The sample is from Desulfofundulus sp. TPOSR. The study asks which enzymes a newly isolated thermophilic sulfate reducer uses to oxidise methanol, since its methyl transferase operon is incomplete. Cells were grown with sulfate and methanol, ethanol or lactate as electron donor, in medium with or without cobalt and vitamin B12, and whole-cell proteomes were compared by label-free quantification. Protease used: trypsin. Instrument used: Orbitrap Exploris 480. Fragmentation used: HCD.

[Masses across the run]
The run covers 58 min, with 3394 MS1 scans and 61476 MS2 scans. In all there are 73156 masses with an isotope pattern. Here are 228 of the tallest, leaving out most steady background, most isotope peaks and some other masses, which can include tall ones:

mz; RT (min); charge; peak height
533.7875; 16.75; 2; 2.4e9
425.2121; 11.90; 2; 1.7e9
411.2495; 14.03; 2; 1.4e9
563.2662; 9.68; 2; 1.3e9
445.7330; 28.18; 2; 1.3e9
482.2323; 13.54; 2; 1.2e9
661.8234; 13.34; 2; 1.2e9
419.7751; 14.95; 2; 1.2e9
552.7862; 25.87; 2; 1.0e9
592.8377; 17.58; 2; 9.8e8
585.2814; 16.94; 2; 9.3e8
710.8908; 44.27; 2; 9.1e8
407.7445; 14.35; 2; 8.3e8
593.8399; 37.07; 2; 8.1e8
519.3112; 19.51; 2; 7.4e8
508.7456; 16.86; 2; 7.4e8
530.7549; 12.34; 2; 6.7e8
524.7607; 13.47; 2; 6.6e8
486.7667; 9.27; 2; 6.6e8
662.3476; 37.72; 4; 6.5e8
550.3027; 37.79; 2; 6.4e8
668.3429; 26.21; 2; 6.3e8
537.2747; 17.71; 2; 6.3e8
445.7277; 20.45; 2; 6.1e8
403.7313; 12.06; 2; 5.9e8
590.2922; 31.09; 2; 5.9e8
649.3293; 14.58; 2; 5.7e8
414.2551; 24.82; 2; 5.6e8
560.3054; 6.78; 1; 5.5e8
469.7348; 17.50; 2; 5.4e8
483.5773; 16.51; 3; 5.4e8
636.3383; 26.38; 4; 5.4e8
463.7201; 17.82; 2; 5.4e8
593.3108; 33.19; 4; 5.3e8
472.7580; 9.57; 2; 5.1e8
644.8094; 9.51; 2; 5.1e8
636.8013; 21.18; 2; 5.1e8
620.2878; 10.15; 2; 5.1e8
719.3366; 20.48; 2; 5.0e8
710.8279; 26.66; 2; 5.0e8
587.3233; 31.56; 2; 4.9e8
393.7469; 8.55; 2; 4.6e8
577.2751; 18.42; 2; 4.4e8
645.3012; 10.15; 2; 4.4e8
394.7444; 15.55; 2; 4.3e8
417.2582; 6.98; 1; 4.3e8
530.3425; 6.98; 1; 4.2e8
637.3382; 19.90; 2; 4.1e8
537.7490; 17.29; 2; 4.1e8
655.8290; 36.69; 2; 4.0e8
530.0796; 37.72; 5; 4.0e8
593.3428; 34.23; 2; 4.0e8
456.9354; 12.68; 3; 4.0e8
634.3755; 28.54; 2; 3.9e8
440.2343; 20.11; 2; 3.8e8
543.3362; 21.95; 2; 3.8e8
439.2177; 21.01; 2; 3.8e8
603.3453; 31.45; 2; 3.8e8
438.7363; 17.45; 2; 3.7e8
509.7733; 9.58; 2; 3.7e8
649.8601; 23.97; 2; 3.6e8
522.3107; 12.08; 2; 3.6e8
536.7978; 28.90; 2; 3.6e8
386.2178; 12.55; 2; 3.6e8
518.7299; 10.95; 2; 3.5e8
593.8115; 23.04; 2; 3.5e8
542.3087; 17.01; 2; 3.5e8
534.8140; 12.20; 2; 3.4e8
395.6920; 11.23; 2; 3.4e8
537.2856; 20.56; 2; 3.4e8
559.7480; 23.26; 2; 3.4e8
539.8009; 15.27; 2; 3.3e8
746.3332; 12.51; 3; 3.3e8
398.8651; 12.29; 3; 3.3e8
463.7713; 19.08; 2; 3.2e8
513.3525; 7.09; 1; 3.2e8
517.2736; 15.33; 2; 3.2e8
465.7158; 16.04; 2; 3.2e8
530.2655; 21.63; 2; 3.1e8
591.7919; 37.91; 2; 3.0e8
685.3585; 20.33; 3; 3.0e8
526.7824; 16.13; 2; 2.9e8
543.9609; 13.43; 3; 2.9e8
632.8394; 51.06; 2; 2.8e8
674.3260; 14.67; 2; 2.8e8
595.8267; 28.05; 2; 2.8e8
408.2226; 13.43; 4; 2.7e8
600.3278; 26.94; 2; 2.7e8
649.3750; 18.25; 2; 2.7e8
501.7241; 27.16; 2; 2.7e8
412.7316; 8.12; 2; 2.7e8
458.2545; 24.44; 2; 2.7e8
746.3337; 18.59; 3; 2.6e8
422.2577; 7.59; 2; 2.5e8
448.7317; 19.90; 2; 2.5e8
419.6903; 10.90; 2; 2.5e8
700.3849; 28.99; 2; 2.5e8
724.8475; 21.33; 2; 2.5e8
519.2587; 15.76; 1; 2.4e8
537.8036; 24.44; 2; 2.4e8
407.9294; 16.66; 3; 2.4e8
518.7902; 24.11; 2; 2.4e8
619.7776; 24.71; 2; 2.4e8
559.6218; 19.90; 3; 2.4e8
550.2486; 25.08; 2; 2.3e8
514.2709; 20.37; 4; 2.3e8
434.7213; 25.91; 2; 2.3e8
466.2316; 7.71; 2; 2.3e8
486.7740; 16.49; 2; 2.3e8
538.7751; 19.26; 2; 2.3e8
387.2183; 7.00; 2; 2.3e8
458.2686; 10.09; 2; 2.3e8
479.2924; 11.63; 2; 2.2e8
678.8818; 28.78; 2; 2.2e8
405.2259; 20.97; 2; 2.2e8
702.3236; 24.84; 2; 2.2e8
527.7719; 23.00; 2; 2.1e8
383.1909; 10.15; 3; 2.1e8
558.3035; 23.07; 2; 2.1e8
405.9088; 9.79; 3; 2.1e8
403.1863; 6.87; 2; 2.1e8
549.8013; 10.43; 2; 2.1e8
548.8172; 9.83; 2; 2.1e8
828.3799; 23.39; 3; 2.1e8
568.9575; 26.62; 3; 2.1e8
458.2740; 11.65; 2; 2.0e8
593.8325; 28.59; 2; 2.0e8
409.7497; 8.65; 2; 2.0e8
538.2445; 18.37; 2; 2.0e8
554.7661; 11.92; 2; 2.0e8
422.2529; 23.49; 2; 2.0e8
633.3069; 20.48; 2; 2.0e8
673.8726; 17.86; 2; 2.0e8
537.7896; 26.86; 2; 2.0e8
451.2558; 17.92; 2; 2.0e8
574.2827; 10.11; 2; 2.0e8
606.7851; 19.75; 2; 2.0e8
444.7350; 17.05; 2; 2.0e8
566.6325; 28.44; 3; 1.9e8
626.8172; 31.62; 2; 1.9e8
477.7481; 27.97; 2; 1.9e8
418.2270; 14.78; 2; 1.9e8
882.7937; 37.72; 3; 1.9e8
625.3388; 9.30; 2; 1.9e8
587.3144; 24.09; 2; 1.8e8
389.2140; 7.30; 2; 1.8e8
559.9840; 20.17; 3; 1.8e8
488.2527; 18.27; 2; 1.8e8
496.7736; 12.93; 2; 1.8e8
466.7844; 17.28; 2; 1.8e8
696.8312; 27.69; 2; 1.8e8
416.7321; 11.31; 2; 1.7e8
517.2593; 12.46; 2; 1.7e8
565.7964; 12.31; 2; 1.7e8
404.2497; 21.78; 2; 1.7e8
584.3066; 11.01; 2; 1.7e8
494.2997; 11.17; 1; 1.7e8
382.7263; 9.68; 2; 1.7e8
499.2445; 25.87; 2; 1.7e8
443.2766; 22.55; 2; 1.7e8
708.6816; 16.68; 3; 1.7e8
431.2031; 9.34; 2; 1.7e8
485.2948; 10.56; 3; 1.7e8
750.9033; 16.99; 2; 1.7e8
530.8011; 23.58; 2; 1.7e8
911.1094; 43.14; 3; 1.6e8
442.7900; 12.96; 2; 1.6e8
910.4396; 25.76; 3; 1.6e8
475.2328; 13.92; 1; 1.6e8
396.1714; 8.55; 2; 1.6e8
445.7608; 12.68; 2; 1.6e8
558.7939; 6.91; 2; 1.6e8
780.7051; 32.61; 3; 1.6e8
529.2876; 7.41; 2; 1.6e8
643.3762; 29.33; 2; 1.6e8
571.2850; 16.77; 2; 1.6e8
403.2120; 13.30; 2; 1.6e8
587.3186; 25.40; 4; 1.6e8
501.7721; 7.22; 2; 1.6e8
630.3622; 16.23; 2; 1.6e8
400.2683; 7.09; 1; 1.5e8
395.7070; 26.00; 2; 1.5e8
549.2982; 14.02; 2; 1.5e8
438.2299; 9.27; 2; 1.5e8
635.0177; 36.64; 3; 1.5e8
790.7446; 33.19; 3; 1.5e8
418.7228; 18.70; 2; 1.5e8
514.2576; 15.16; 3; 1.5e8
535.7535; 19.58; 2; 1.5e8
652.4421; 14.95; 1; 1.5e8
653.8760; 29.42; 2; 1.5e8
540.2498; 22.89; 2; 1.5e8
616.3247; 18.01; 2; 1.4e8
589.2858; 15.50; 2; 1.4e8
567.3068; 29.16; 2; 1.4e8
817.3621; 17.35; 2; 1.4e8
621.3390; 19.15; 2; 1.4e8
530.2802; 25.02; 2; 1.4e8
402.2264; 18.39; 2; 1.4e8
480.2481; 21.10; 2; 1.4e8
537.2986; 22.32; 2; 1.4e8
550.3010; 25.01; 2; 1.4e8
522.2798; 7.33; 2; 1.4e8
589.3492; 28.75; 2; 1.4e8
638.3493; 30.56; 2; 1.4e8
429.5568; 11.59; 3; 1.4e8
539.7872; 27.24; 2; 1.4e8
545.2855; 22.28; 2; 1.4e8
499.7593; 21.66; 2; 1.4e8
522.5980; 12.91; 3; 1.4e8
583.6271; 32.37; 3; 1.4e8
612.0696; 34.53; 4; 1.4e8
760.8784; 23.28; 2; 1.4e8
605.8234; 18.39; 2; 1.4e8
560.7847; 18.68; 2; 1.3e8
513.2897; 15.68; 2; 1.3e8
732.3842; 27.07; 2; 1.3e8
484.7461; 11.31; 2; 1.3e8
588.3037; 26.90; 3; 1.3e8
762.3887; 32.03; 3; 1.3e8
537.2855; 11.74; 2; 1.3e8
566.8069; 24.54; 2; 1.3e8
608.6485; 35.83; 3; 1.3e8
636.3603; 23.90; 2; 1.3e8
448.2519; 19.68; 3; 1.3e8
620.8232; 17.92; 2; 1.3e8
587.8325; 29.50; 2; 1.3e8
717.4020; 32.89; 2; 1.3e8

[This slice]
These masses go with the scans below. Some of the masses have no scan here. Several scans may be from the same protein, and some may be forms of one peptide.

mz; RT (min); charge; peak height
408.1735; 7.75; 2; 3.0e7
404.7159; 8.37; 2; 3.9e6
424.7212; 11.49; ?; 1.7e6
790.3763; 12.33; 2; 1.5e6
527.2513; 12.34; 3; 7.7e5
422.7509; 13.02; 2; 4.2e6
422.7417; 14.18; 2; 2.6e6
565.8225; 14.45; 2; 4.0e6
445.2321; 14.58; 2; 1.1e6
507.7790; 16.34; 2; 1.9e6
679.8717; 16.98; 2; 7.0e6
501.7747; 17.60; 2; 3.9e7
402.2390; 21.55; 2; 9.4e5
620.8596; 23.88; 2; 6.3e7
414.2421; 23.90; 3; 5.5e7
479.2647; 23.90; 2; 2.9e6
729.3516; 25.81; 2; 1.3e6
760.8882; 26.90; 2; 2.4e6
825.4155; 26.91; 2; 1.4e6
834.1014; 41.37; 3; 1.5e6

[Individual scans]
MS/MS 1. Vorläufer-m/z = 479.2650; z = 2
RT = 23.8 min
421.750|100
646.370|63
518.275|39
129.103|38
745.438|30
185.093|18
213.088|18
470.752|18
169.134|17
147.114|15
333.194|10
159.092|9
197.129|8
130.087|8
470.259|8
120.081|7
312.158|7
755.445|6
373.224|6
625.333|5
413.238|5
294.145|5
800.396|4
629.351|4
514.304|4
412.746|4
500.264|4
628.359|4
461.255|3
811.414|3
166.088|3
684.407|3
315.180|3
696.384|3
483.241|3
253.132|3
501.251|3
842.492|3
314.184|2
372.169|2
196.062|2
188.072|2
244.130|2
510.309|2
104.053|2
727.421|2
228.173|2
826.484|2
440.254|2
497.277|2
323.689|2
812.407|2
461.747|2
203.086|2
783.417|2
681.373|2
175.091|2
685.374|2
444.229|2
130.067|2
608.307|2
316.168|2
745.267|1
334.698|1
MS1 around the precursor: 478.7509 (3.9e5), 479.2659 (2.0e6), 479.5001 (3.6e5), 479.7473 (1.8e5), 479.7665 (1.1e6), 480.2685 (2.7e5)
Plausible peptides:
1. DPVKGQWK 99%
Protein: CO-methylating acetyl-CoA synthase (SAMN02745219_00980, A0A1M6DN89, Desulfofundulus thermosubterraneus)
Peaks accounted for:
129.10,y1-H2O
130.09,y1-NH3
147.11,y1
159.09,imm(W)
169.13,internal PV-CO
185.09,a2
197.13,internal PV
213.09,b2
228.17,internal VK
294.15,b3-H2O
312.16,b3
314.18,internal KGQ
316.17,y2-NH3
323.69,y5^2+
333.19,y2
372.17,internal GQW
373.22,y6^2+
413.24,y7-NH3^2+
421.75,y7^2+
440.25,b4
444.23,y3-NH3
461.26,y3
470.26,p-H2O^2+
470.75,p-NH3^2+
497.28,b5
500.26,y4-H2O
501.25,y4-NH3
510.31,internal PVKGQ
518.28,y4
608.31,b6-NH3
625.33,b6
646.37,y5
696.38,internal PVKGQW
745.44,y6
783.42,a7
811.41,b7
842.49,y7

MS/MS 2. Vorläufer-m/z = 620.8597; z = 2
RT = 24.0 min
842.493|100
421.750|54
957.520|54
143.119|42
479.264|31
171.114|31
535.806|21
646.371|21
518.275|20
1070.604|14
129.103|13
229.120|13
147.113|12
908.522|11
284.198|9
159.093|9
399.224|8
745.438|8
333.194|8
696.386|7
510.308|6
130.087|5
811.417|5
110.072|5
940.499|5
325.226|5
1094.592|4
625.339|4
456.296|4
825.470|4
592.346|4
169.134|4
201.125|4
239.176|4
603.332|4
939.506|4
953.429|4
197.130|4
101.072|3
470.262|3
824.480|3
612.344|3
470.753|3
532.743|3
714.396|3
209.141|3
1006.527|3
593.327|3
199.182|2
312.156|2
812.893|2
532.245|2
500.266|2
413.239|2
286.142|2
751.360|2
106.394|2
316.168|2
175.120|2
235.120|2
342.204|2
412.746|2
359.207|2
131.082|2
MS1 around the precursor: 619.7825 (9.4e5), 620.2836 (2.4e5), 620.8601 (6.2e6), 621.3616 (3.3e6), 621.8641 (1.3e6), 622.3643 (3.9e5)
Compared with scan 1, the neutral mass is about 283.19 Da heavier. The two peak together, so the shorter may have broken off the longer in the ion source. Recurring here: that scan's y1, y2, y4, y5, y6, y7 and y7^2+. Shifted by that mass: scan 1's b6 to 908.52 (b9 here).
Plausible peptides:
1. GLIDPVKGQWK 99%
Protein: CO-methylating acetyl-CoA synthase (SAMN02745219_00980, A0A1M6DN89, Desulfofundulus thermosubterraneus)
Peaks accounted for:
101.07,imm(Q)
129.10,y1-H2O
130.09,y1-NH3
143.12,a2
147.11,y1
159.09,imm(W)
169.13,internal PV-CO
171.11,b2
197.13,internal PV
201.13,internal ID-CO
229.12,internal ID
284.20,b3
312.16,internal DPV
316.17,y2-NH3
325.23,internal PVK
333.19,y2
342.20,internal LID
399.22,b4
413.24,y7-NH3^2+
421.75,y7^2+
470.26,y8-H2O^2+
470.75,y8-NH3^2+
479.26,y8^2+
500.27,y4-H2O
510.31,internal PVKGQ
518.28,y4
535.81,y9^2+
592.35,y10^2+
612.34,p-NH3^2+
646.37,y5
696.39,internal PVKGQW
745.44,y6
825.47,y7-NH3
842.49,y7
908.52,b9
939.51,y8-H2O
940.50,y8-NH3
957.52,y8
1070.60,y9

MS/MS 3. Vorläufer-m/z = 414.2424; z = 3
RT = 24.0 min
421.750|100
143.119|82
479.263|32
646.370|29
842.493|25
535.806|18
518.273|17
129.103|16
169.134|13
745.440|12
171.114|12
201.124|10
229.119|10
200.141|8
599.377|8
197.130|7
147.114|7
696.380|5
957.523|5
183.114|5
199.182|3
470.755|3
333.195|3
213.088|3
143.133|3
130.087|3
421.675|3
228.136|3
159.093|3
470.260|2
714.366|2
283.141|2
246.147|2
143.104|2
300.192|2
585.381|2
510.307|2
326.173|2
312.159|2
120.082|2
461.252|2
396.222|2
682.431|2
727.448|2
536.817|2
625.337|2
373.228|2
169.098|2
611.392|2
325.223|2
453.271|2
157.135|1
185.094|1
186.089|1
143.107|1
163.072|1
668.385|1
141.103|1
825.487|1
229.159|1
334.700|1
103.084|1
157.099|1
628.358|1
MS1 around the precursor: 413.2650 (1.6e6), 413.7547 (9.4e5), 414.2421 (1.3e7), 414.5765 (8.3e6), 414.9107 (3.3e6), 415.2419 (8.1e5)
Same neutral mass as scan 2, at another charge and at about the same time. The peaks in common include that scan's y4, y5, y6, y7, y7^2+, y8, y8^2+ and y9^2+.
Plausible peptides:
1. GLIDPVKGQWK 99%
Protein: CO-methylating acetyl-CoA synthase (SAMN02745219_00980, A0A1M6DN89, Desulfofundulus thermosubterraneus)
Peaks accounted for:
129.10,y1-H2O
130.09,y1-NH3
143.12,a2
147.11,y1
159.09,imm(W)
169.13,internal PV-CO
171.11,b2
185.09,internal DP-CO
186.09,internal GQ
197.13,internal PV
201.12,internal ID-CO
213.09,internal DP
229.12,internal ID
312.16,internal DPV
325.22,internal PVK
326.17,internal IDP
333.20,y2
373.23,y6^2+
421.75,y7^2+
461.25,y3
470.26,y8-H2O^2+
470.76,y8-NH3^2+
479.26,y8^2+
510.31,internal PVKGQ
518.27,y4
535.81,y9^2+
646.37,y5
745.44,y6
842.49,y7
957.52,y8

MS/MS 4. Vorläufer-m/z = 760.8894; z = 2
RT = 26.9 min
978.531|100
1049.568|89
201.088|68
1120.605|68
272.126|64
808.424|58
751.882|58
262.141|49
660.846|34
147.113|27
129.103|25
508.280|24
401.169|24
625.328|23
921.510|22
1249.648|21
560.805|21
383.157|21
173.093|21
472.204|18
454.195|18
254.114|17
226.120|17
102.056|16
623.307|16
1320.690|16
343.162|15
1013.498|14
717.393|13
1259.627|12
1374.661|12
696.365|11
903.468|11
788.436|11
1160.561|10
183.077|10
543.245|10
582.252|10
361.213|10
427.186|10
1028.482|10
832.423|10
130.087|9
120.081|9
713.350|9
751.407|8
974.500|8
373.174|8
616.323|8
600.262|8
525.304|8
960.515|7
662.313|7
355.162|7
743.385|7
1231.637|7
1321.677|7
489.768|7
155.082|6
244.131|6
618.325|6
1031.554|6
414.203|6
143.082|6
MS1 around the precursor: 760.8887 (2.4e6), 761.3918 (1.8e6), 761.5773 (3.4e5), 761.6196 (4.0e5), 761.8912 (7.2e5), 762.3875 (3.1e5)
Plausible peptides:
1. EAAEAAGLGKDFVDK 99%
Protein: CO-methylating acetyl-CoA synthase (SAMN02745219_00980, A0A1M6DN89, Desulfofundulus thermosubterraneus)
Peaks accounted for:
102.06,a1
120.08,imm(F)
129.10,y1-H2O
130.09,y1-NH3
143.08,internal AA
147.11,y1
173.09,a2
183.08,b2-H2O
201.09,b2
244.13,a3
254.11,b3-H2O
262.14,y2
272.13,b3
343.16,internal AAEA
361.21,y3
373.17,a4
383.16,b4-H2O
401.17,b4
454.20,b5-H2O
472.20,b5
489.77,y9^2+
508.28,y4
543.25,b6
560.81,y11^2+
582.25,b7-H2O
600.26,b7
616.32,y12-H2O^2+
623.31,y5
625.33,y12^2+
660.85,y13^2+
696.37,y14^2+
713.35,b8
751.41,y6
751.88,p-H2O^2+
808.42,y7
921.51,y8
960.52,y9-H2O
978.53,y9
1013.50,b11
1031.55,y10-H2O
1049.57,y10
1120.61,y11
1160.56,b12
1231.64,y12-H2O
1249.65,y12
1259.63,b13
1320.69,y13
1374.66,b14

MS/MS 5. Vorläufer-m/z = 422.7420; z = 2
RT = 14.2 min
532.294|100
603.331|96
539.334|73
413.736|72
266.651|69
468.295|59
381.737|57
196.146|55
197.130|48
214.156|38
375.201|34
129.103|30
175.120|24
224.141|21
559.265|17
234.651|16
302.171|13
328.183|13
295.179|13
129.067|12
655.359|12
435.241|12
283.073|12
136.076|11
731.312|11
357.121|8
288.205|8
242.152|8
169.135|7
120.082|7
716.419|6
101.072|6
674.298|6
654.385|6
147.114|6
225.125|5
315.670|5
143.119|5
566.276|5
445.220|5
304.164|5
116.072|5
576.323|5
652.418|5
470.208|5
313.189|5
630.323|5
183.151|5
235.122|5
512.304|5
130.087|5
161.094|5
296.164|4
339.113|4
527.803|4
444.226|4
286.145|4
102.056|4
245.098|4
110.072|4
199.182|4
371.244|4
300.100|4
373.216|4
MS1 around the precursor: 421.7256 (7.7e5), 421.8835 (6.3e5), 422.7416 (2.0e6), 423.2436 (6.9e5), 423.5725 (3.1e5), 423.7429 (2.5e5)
Plausible peptides:
1. QIAPM(+15.99)IR 99%
Protein: tRNA 2-thiouridine synthesizing protein E (SAMN02745219_00880, A0A1M6DA88, Desulfofundulus thermosubterraneus)
Peaks accounted for:
101.07,a1
175.12,y1
214.16,a2
224.14,b2-H2O
225.13,b2-NH3
234.65,y4-CH4SO^2+
242.15,b2
245.10,internal PM(+15.99)
266.65,y4^2+
288.21,y2
295.18,b3-H2O
296.16,b3-NH3
302.17,y5^2+
313.19,b3
371.24,y3-CH4SO
413.74,p-H2O^2+
435.24,y3
468.30,y4-CH4SO
532.29,y4
539.33,y5-CH4SO
603.33,y5
652.42,y6-CH4SO
716.42,y6

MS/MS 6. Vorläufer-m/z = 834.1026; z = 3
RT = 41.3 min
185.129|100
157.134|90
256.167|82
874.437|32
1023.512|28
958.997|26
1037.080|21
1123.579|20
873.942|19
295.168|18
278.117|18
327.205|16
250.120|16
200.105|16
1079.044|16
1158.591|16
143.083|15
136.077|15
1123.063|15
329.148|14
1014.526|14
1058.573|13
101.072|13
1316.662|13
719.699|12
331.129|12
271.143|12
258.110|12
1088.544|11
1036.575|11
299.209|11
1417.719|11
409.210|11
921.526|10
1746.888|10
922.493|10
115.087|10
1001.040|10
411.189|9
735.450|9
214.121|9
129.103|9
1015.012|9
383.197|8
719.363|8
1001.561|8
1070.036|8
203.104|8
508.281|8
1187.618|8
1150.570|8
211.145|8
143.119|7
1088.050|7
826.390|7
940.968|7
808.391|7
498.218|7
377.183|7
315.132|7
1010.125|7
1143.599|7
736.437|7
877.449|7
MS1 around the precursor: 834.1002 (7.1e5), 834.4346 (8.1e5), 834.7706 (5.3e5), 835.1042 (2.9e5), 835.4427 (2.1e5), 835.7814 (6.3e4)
Plausible peptides:
1. ALAAQEGISELTEEHWKVVNYL 99%
Protein: tRNA 2-thiouridine synthesizing protein E (SAMN02745219_00880, A0A1M6DA88, Desulfofundulus thermosubterraneus)
Peaks accounted for:
101.07,imm(Q)
115.09,internal AA-CO
136.08,imm(Y)
143.08,internal AA
157.13,a2
185.13,b2
200.11,internal AQ
214.12,internal VN
250.12,internal NY-CO
256.17,b3
258.11,internal QE
271.14,internal AAQ
278.12,internal NY
295.17,y2
299.21,a4
315.13,internal QEG
327.21,b4
329.15,internal AQE
377.18,internal VNY
409.21,y3
508.28,y4
735.45,y6
873.94,y14^2+
874.44,b16-H2O^2+
921.53,y7
959.00,y16^2+
1014.53,y17-H2O^2+
1015.01,y17-NH3^2+
1023.51,y17^2+
1058.57,y8
1079.04,y18-NH3^2+
1123.06,y19^2+
1158.59,y20^2+
1187.62,y9
1316.66,y10
1417.72,y11
1746.89,y14

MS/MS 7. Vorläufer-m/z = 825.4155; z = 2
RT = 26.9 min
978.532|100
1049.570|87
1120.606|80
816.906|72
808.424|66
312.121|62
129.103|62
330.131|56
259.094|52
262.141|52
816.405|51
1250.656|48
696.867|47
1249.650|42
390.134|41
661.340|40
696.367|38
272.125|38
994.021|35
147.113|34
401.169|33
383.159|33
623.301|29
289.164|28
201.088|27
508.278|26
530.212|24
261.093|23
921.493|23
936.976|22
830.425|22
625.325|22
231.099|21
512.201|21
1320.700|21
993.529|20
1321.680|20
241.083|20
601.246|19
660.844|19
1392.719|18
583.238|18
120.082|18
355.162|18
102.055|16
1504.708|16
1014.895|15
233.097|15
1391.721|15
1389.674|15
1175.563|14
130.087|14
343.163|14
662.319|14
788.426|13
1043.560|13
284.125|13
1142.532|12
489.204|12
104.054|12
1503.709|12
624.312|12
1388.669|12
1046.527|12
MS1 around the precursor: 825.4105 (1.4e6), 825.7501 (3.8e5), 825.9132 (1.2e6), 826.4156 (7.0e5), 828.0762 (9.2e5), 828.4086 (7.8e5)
Relative to scan 4, this peptide measures about 129.05 Da heavier. The peaks in common include that scan's y9, y10, y11, y12, y12^2+, y13, y13^2+ and y14^2+. Shifted by that mass: scan 4's b2 to 330.13 (b3 here), b3 to 401.17 (b4 here), b4 to 530.21 (b5 here), b5 to 601.25 (b6 here), b11 to 1142.53 (b12 here).
Plausible peptides:
1. EEAAEAAGLGKDFVDK 90%
Protein: CO-methylating acetyl-CoA synthase (SAMN02745219_00980, A0A1M6DN89, Desulfofundulus thermosubterraneus)
Peaks accounted for:
102.06,a1
120.08,imm(F)
129.10,y1-H2O
130.09,y1-NH3
147.11,y1
201.09,internal EA
231.10,a2
241.08,b2-H2O
259.09,b2
262.14,y2
272.13,internal EAA
312.12,b3-H2O
330.13,b3
343.16,internal AAEA
383.16,b4-H2O
401.17,b4
508.28,y4
512.20,b5-H2O
530.21,b5
583.24,b6-H2O
601.25,b6
623.30,y5
625.33,y12^2+
660.84,y13^2+
696.37,y14^2+
696.87,y14^2+ 13C
808.42,y7
816.41,p-H2O^2+
816.91,p-NH3^2+
921.49,y8
978.53,y9
1049.57,y10
1120.61,y11
1142.53,b12
1249.65,y12
1250.66,y12 13C
1320.70,y13
1388.67,b14
1389.67,b14 13C
1391.72,y14
1392.72,y14 13C
1503.71,b15
1504.71,b15 13C

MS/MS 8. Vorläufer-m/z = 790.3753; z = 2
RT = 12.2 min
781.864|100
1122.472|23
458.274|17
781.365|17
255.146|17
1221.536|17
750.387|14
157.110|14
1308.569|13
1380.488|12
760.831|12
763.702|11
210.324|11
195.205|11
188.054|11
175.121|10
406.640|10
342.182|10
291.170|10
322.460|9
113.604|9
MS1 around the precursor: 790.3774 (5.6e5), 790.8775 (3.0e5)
Plausible peptides:
1. RQGEETEYEVSPR 99%
Protein: S-layer homology domain-containing protein (SAMN02745219_02941, A0A1M6KQ64, Desulfofundulus thermosubterraneus)
Peaks accounted for:
157.11,y1-H2O
175.12,y1
255.15,y2-NH3
342.18,b3
458.27,y4
750.39,y6
781.37,p-H2O^2+
781.86,p-NH3^2+
1122.47,b9
1221.54,b10
1308.57,b11

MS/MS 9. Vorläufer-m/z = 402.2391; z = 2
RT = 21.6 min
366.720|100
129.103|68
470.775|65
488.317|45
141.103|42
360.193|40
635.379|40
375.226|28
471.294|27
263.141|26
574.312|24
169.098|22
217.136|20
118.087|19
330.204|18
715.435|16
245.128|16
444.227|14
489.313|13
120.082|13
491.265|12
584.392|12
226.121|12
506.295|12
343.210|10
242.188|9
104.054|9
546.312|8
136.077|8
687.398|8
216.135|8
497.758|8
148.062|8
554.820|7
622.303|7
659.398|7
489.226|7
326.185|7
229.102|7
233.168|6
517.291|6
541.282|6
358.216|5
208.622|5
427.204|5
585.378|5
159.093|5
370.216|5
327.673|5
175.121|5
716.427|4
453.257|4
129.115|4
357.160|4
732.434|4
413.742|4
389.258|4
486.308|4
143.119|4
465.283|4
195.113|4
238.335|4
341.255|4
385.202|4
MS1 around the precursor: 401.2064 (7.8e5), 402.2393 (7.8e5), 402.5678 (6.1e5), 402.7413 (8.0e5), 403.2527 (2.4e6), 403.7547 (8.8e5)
Plausible peptides:
1. APFIKVE 90%
Protein: ATP-dependent protease ATPase subunit HslU (hslU, A0A1M6EY39, Desulfofundulus thermosubterraneus)
Peaks accounted for:
120.08,imm(F)
141.10,a2
148.06,y1
169.10,b2
341.26,internal IKV
358.22,internal PFI
366.72,y6^2+
375.23,y3
389.26,internal FIK
486.31,internal PFIK
585.38,internal PFIKV
635.38,y5
732.43,y6

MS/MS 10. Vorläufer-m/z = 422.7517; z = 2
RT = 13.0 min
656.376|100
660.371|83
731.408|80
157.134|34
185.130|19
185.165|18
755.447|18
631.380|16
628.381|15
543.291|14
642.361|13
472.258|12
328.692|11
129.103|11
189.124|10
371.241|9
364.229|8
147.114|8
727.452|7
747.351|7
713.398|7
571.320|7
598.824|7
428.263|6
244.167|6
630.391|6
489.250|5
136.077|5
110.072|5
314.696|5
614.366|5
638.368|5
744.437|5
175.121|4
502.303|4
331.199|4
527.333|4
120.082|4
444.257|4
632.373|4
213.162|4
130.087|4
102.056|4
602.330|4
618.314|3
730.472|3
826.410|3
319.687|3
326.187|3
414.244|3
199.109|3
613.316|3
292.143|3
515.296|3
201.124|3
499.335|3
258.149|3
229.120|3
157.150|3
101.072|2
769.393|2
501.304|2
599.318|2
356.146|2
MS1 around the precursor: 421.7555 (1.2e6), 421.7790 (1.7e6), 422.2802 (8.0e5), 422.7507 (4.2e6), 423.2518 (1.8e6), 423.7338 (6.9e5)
Plausible peptides:
1. LASRVEVA 99%
Protein: S-layer homology domain-containing protein (SAMN02745219_02941, A0A1M6KQ64, Desulfofundulus thermosubterraneus)
Peaks accounted for:
102.06,imm(E)
157.13,a2
185.13,b2
189.12,y2
201.12,internal VE-CO
229.12,internal VE
244.17,a3
319.69,b6-H2O^2+
328.69,b6^2+
428.26,b4
499.34,a5
527.33,b5
628.38,a6
638.37,b6-H2O
642.36,y6-H2O
656.38,b6
660.37,y6
713.40,y7-H2O
727.45,a7
731.41,y7
755.45,b7

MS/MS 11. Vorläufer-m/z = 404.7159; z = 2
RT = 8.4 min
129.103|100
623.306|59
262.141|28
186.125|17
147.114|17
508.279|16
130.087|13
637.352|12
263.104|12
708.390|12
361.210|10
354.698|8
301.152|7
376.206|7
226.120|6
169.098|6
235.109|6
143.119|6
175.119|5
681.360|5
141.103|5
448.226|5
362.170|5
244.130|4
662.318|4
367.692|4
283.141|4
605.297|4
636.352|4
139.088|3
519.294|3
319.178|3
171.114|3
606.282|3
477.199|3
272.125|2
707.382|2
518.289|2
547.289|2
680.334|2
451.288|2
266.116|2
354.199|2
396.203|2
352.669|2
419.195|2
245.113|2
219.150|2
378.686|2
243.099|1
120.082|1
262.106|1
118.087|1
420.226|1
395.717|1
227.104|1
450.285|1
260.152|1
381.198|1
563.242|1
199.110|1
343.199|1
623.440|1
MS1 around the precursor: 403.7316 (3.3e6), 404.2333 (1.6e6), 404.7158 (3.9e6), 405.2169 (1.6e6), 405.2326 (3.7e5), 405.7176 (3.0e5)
Relative to scan 4, this peptide measures about 712.35 Da lighter. Shared peaks include scan 4's y1, y2, y3, y4 and y5. Shifted by that mass: scan 4's b11 to 301.15 (b3 here), b12 to 448.23 (b4 here), b13 to 547.29 (b5 here), b14 to 662.32 (b6 here).
Plausible peptides:
1. GKDFVDK 99%
Protein: CO-methylating acetyl-CoA synthase (SAMN02745219_00980, A0A1M6DN89, Desulfofundulus thermosubterraneus)
Peaks accounted for:
120.08,imm(F)
129.10,y1-H2O
130.09,y1-NH3
147.11,y1
169.10,b2-NH3
186.13,b2
235.11,internal DF-CO
244.13,y2-H2O
245.11,y2-NH3
262.14,y2
263.10,internal DF
283.14,b3-H2O
301.15,b3
343.20,y3-H2O
361.21,y3
367.69,y6-NH3^2+
376.21,y6^2+
396.20,p-NH3^2+
420.23,a4
448.23,b4
477.20,internal DFVD
508.28,y4
519.29,a5
547.29,b5
605.30,y5-H2O
606.28,y5-NH3
623.31,y5
662.32,b6

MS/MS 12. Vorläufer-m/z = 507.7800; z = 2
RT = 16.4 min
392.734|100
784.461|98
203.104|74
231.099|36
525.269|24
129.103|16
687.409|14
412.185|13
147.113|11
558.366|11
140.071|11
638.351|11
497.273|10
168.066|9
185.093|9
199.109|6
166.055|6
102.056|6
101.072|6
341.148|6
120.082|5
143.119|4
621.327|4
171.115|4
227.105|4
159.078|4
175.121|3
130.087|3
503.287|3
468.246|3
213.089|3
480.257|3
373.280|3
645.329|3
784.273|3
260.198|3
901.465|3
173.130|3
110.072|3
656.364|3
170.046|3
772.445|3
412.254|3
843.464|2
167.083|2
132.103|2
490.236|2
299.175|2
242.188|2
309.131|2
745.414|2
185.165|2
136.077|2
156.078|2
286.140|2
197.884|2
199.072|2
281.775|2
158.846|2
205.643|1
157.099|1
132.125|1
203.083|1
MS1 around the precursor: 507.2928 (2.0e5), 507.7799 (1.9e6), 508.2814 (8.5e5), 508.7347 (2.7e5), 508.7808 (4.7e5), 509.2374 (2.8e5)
Plausible peptides:
1. TEPENALIK 99%
Protein: ATP-dependent protease ATPase subunit HslU (hslU, A0A1M6EY39, Desulfofundulus thermosubterraneus)
Peaks accounted for:
102.06,imm(E)
129.10,y1-H2O
130.09,y1-NH3
147.11,y1
199.11,internal EP-CO
203.10,a2
213.09,b2-H2O
227.11,internal EP
231.10,b2
242.19,y2-H2O
260.20,y2
299.18,internal NAL
341.15,internal PEN
373.28,y3
392.73,y7^2+
412.19,internal PENA
525.27,internal PENAL
558.37,y5
638.35,internal PENALI
687.41,y6
784.46,y7

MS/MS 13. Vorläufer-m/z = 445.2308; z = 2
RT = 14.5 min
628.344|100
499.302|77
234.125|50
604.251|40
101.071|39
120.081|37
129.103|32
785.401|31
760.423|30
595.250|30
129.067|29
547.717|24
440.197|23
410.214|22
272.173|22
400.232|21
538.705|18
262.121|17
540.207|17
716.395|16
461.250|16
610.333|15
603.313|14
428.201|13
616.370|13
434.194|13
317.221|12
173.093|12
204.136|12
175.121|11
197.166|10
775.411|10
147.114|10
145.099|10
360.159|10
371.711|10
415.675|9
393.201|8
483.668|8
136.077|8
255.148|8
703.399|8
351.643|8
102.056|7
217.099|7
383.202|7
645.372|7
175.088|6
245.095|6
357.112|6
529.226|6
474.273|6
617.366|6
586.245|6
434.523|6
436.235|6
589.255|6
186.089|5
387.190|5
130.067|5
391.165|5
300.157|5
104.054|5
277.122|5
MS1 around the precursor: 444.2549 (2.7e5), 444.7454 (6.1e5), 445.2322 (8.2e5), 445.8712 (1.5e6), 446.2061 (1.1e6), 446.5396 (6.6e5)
Plausible peptides:
1. NFEVQPR 99%
Protein: Aldehyde:ferredoxin oxidoreductase (SAMN02745219_01652, A0A1M6G6R8, Desulfofundulus thermosubterraneus)
Peaks accounted for:
101.07,imm(Q)
102.06,imm(E)
120.08,imm(F)
175.12,y1
234.13,a2
245.10,b2-NH3
255.15,y2-NH3
262.12,b2
272.17,y2
383.20,y3-NH3
391.17,b3
400.23,y3
499.30,y4
610.33,y5-H2O
628.34,y5
775.41,y6

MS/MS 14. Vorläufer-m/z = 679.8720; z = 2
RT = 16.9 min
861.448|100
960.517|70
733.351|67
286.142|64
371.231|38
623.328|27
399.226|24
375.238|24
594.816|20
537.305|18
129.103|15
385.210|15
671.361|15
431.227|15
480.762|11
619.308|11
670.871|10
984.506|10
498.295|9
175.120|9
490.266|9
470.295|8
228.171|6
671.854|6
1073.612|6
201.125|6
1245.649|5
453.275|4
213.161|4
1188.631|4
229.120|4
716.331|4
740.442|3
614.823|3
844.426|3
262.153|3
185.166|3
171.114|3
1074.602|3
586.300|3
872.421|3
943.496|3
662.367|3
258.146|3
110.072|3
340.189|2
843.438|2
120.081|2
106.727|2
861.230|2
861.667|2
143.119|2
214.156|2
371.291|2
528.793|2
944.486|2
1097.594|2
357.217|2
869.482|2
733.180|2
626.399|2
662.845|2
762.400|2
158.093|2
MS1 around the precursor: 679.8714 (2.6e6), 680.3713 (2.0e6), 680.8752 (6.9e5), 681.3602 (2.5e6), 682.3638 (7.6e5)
Plausible peptides:
1. LGDIVKNEDLSR 99%
Protein: ATP-dependent protease ATPase subunit HslU (hslU, A0A1M6EY39, Desulfofundulus thermosubterraneus)
Peaks accounted for:
143.12,a2
158.09,y1-NH3
171.11,b2
175.12,y1
185.17,internal IV-CO
201.13,internal LS
213.16,internal IV
228.17,internal VK
229.12,internal DI
258.15,a3
262.15,y2
286.14,b3
371.23,a4
375.24,y3
385.21,internal GDIV
399.23,b4
431.23,y7^2+
480.76,y8^2+
490.27,y4
498.30,b5
528.79,y9-NH3^2+
537.31,y9^2+
586.30,y10-NH3^2+
594.82,y10^2+
614.82,y11-NH3^2+
619.31,y5
623.33,y11^2+
670.87,p-H2O^2+
671.36,p-NH3^2+
716.33,y6-NH3
733.35,y6
740.44,b7
843.44,y7-H2O
844.43,y7-NH3
861.45,y7
869.48,b8
943.50,y8-NH3
960.52,y8
984.51,b9
1073.61,y9
1097.59,b10
1188.63,y10
1245.65,y11

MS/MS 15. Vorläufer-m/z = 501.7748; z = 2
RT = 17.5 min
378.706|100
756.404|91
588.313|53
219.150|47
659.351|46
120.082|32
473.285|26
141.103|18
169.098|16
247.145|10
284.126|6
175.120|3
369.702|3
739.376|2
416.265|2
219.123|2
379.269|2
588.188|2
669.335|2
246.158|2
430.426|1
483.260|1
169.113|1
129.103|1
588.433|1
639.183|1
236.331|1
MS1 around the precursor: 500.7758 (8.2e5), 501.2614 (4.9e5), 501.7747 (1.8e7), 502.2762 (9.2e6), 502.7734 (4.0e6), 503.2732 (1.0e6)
Plausible peptides:
1. FVPADGGLAR 99%
Protein: CO-methylating acetyl-CoA synthase (SAMN02745219_00980, A0A1M6DN89, Desulfofundulus thermosubterraneus)
Peaks accounted for:
120.08,imm(F)
141.10,internal PA-CO
169.10,internal PA
175.12,y1
219.15,a2
246.16,y2
247.15,b2
284.13,internal PAD
369.70,y8-H2O^2+
378.71,y8^2+
416.27,y4
473.29,y5
588.31,y6
659.35,y7
739.38,b8-H2O
756.40,y8

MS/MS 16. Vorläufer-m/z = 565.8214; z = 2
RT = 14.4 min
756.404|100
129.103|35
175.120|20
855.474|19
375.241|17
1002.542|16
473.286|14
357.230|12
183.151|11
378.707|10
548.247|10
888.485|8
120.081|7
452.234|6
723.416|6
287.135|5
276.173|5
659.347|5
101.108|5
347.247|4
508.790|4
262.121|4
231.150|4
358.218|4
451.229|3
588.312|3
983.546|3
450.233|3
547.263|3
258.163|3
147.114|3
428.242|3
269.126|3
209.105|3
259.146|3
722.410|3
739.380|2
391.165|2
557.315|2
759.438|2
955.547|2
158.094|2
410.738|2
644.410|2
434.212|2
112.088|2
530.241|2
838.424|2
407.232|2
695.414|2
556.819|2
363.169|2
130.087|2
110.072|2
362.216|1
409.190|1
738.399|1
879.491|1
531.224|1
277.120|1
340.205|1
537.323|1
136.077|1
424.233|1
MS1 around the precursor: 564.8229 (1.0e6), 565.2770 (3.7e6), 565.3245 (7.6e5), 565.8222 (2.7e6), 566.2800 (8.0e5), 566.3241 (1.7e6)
Relative to scan 15, the neutral mass is about 128.09 Da heavier. Shared peaks include that scan's y1, y5, y6, y7, y8 and y8^2+. Shifted by that mass: scan 15's b2 to 375.24 (b3 here).
Plausible peptides:
1. KFVPADGGLAR 99%
Protein: CO-methylating acetyl-CoA synthase (SAMN02745219_00980, A0A1M6DN89, Desulfofundulus thermosubterraneus)
Peaks accounted for:
101.11,a1
112.09,imm(R-NH3)
120.08,imm(F)
158.09,y1-NH3
175.12,y1
258.16,b2-H2O
259.15,b2-NH3
276.17,b2
347.25,a3
357.23,b3-H2O
358.22,b3-NH3
375.24,b3
378.71,y8^2+
428.24,y9^2+
473.29,y5
556.82,p-H2O^2+
557.32,p-NH3^2+
588.31,y6
659.35,y7
738.40,y8-H2O
739.38,y8-NH3
756.40,y8
855.47,y9
1002.54,y10
Further peaks fit a co-eluting peptide: LKEDSIVVAR (2+, m/z 565.34): y6 644.41, y7 759.44, y8 888.49, b9 955.55

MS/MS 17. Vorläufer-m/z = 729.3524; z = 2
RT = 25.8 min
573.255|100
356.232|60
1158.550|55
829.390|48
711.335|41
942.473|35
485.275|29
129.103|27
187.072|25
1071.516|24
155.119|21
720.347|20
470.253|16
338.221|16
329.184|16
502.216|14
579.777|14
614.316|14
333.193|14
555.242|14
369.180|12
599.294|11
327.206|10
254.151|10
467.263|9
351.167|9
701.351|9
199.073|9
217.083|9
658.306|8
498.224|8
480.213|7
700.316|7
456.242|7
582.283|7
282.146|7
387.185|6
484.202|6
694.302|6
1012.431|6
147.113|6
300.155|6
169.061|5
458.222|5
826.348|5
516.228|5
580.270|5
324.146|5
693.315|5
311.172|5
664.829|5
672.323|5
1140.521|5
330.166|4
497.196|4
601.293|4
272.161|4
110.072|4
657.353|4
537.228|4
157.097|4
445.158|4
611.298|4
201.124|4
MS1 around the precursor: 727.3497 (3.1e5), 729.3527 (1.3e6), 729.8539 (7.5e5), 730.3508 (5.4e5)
Plausible peptides:
1. EGISELTEEHWK 99%
Protein: tRNA 2-thiouridine synthesizing protein E (SAMN02745219_00880, A0A1M6DA88, Desulfofundulus thermosubterraneus)
Peaks accounted for:
110.07,imm(H)
129.10,y1-H2O
147.11,y1
169.06,b2-H2O
187.07,b2
272.16,a3
282.15,b3-H2O
300.16,b3
330.17,internal ISE
333.19,y2
369.18,b4-H2O
387.19,b4
470.25,y3
498.22,b5-H2O
516.23,b5
579.78,y9^2+
599.29,y4
611.30,b6-H2O
664.83,y11^2+
720.35,p-H2O^2+
829.39,y6
942.47,y7
1071.52,y8
1158.55,y9

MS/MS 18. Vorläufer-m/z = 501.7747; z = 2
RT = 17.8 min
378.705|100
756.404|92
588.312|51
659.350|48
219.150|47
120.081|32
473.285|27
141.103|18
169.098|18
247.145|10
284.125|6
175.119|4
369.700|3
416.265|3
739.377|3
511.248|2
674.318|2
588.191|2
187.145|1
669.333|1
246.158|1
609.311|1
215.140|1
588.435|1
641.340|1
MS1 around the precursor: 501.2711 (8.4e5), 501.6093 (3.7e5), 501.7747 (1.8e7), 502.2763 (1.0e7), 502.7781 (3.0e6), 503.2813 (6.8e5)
Same precursor as scan 15 and at about the same time. The peaks in common include scan 15's y1, y2, y4, y5, y6, y7, y8 and y8^2+.
Plausible peptides:
1. FVPADGGLAR 99%
Protein: CO-methylating acetyl-CoA synthase (SAMN02745219_00980, A0A1M6DN89, Desulfofundulus thermosubterraneus)
Peaks accounted for:
120.08,imm(F)
141.10,internal PA-CO
169.10,internal PA
175.12,y1
219.15,a2
246.16,y2
247.15,b2
284.13,internal PAD
369.70,y8-H2O^2+
378.71,y8^2+
416.27,y4
473.29,y5
588.31,y6
641.34,y7-H2O
659.35,y7
739.38,b8-H2O
756.40,y8

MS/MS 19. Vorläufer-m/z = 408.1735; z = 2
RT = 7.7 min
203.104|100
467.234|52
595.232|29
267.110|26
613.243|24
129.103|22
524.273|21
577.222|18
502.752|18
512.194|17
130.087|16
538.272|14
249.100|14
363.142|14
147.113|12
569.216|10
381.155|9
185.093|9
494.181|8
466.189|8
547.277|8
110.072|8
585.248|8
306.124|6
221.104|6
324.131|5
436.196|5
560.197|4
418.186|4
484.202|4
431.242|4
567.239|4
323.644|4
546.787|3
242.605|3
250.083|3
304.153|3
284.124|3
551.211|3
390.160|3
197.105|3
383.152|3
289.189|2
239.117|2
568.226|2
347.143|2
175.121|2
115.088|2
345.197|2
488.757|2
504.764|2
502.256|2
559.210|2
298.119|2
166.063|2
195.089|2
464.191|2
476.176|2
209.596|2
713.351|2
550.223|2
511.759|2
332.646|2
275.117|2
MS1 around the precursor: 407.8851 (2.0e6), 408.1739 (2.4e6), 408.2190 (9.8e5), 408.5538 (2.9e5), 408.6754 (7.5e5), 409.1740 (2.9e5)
Plausible peptides:
1. EHGGMTPS 98%
Protein: CO-methylating acetyl-CoA synthase (SAMN02745219_00980, A0A1M6DN89, Desulfofundulus thermosubterraneus)
Peaks accounted for:
110.07,imm(H)
185.09,y2-H2O
195.09,internal HG
203.10,y2
239.12,a2
249.10,b2-H2O
267.11,b2
298.12,b6-H2O^2+
304.15,y3
306.12,b3-H2O
324.13,b3
347.14,internal GGMT
363.14,b4-H2O
381.16,b4
383.15,internal HGGM
484.20,a5
494.18,b5-H2O
512.19,b5
585.25,a6
595.23,b6-H2O
613.24,b6

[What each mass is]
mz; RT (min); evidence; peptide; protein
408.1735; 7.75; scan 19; EHGGMTPS; CO-methylating acetyl-CoA synthase (A0A1M6DN89)
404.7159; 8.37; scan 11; GKDFVDK; CO-methylating acetyl-CoA synthase (A0A1M6DN89)
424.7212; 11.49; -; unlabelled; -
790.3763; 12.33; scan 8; RQGEETEYEVSPR; S-layer homology domain-containing protein (A0A1M6KQ64)
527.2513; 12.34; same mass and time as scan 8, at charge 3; RQGEETEYEVSPR; S-layer homology domain-containing protein (A0A1M6KQ64)
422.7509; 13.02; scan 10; LASRVEVA; S-layer homology domain-containing protein (A0A1M6KQ64)
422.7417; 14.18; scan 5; QIAPM(+15.99)IR; tRNA 2-thiouridine synthesizing protein E (A0A1M6DA88)
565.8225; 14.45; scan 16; KFVPADGGLAR; CO-methylating acetyl-CoA synthase (A0A1M6DN89)
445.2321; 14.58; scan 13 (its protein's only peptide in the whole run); NFEVQPR; Aldehyde:ferredoxin oxidoreductase (A0A1M6G6R8) (rests on one peptide)
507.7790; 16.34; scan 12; TEPENALIK; hslU
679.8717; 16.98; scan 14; LGDIVKNEDLSR; hslU
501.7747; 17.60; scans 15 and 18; FVPADGGLAR; CO-methylating acetyl-CoA synthase (A0A1M6DN89)
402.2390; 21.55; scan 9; APFIKVE; hslU
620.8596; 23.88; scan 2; GLIDPVKGQWK; CO-methylating acetyl-CoA synthase (A0A1M6DN89)
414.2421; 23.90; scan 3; GLIDPVKGQWK; CO-methylating acetyl-CoA synthase (A0A1M6DN89)
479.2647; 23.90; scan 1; DPVKGQWK; CO-methylating acetyl-CoA synthase (A0A1M6DN89)
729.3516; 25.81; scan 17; EGISELTEEHWK; tRNA 2-thiouridine synthesizing protein E (A0A1M6DA88)
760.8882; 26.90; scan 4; EAAEAAGLGKDFVDK; CO-methylating acetyl-CoA synthase (A0A1M6DN89)
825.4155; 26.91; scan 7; EEAAEAAGLGKDFVDK; CO-methylating acetyl-CoA synthase (A0A1M6DN89)
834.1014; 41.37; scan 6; ALAAQEGISELTEEHWKVVNYL; tRNA 2-thiouridine synthesizing protein E (A0A1M6DA88)

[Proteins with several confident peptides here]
- Scans 1, 2, 3, 4, 7, 11, 15, 16, 18 and 19: 8 peptides of CO-methylating acetyl-CoA synthase (SAMN02745219_00980, A0A1M6DN89, Desulfofundulus thermosubterraneus). These scans cover residues 558-568, 620-627, 659-669 and 686-701 of its 732 residues.
- Scans 5, 6 and 17: 3 peptides of tRNA 2-thiouridine synthesizing protein E (SAMN02745219_00880, A0A1M6DA88, Desulfofundulus thermosubterraneus). These scans cover residues 32-53 and 61-67 of its 105 residues.
- Scans 8 and 10: 2 peptides of S-layer homology domain-containing protein (SAMN02745219_02941, A0A1M6KQ64, Desulfofundulus thermosubterraneus). These scans cover residues 131-138 and 388-400 of its 657 residues.
- Scans 9, 12 and 14: 3 peptides of ATP-dependent protease ATPase subunit HslU (hslU, A0A1M6EY39, Desulfofundulus thermosubterraneus). These scans cover residues 76-82, 371-379 and 455-466 of its 469 residues.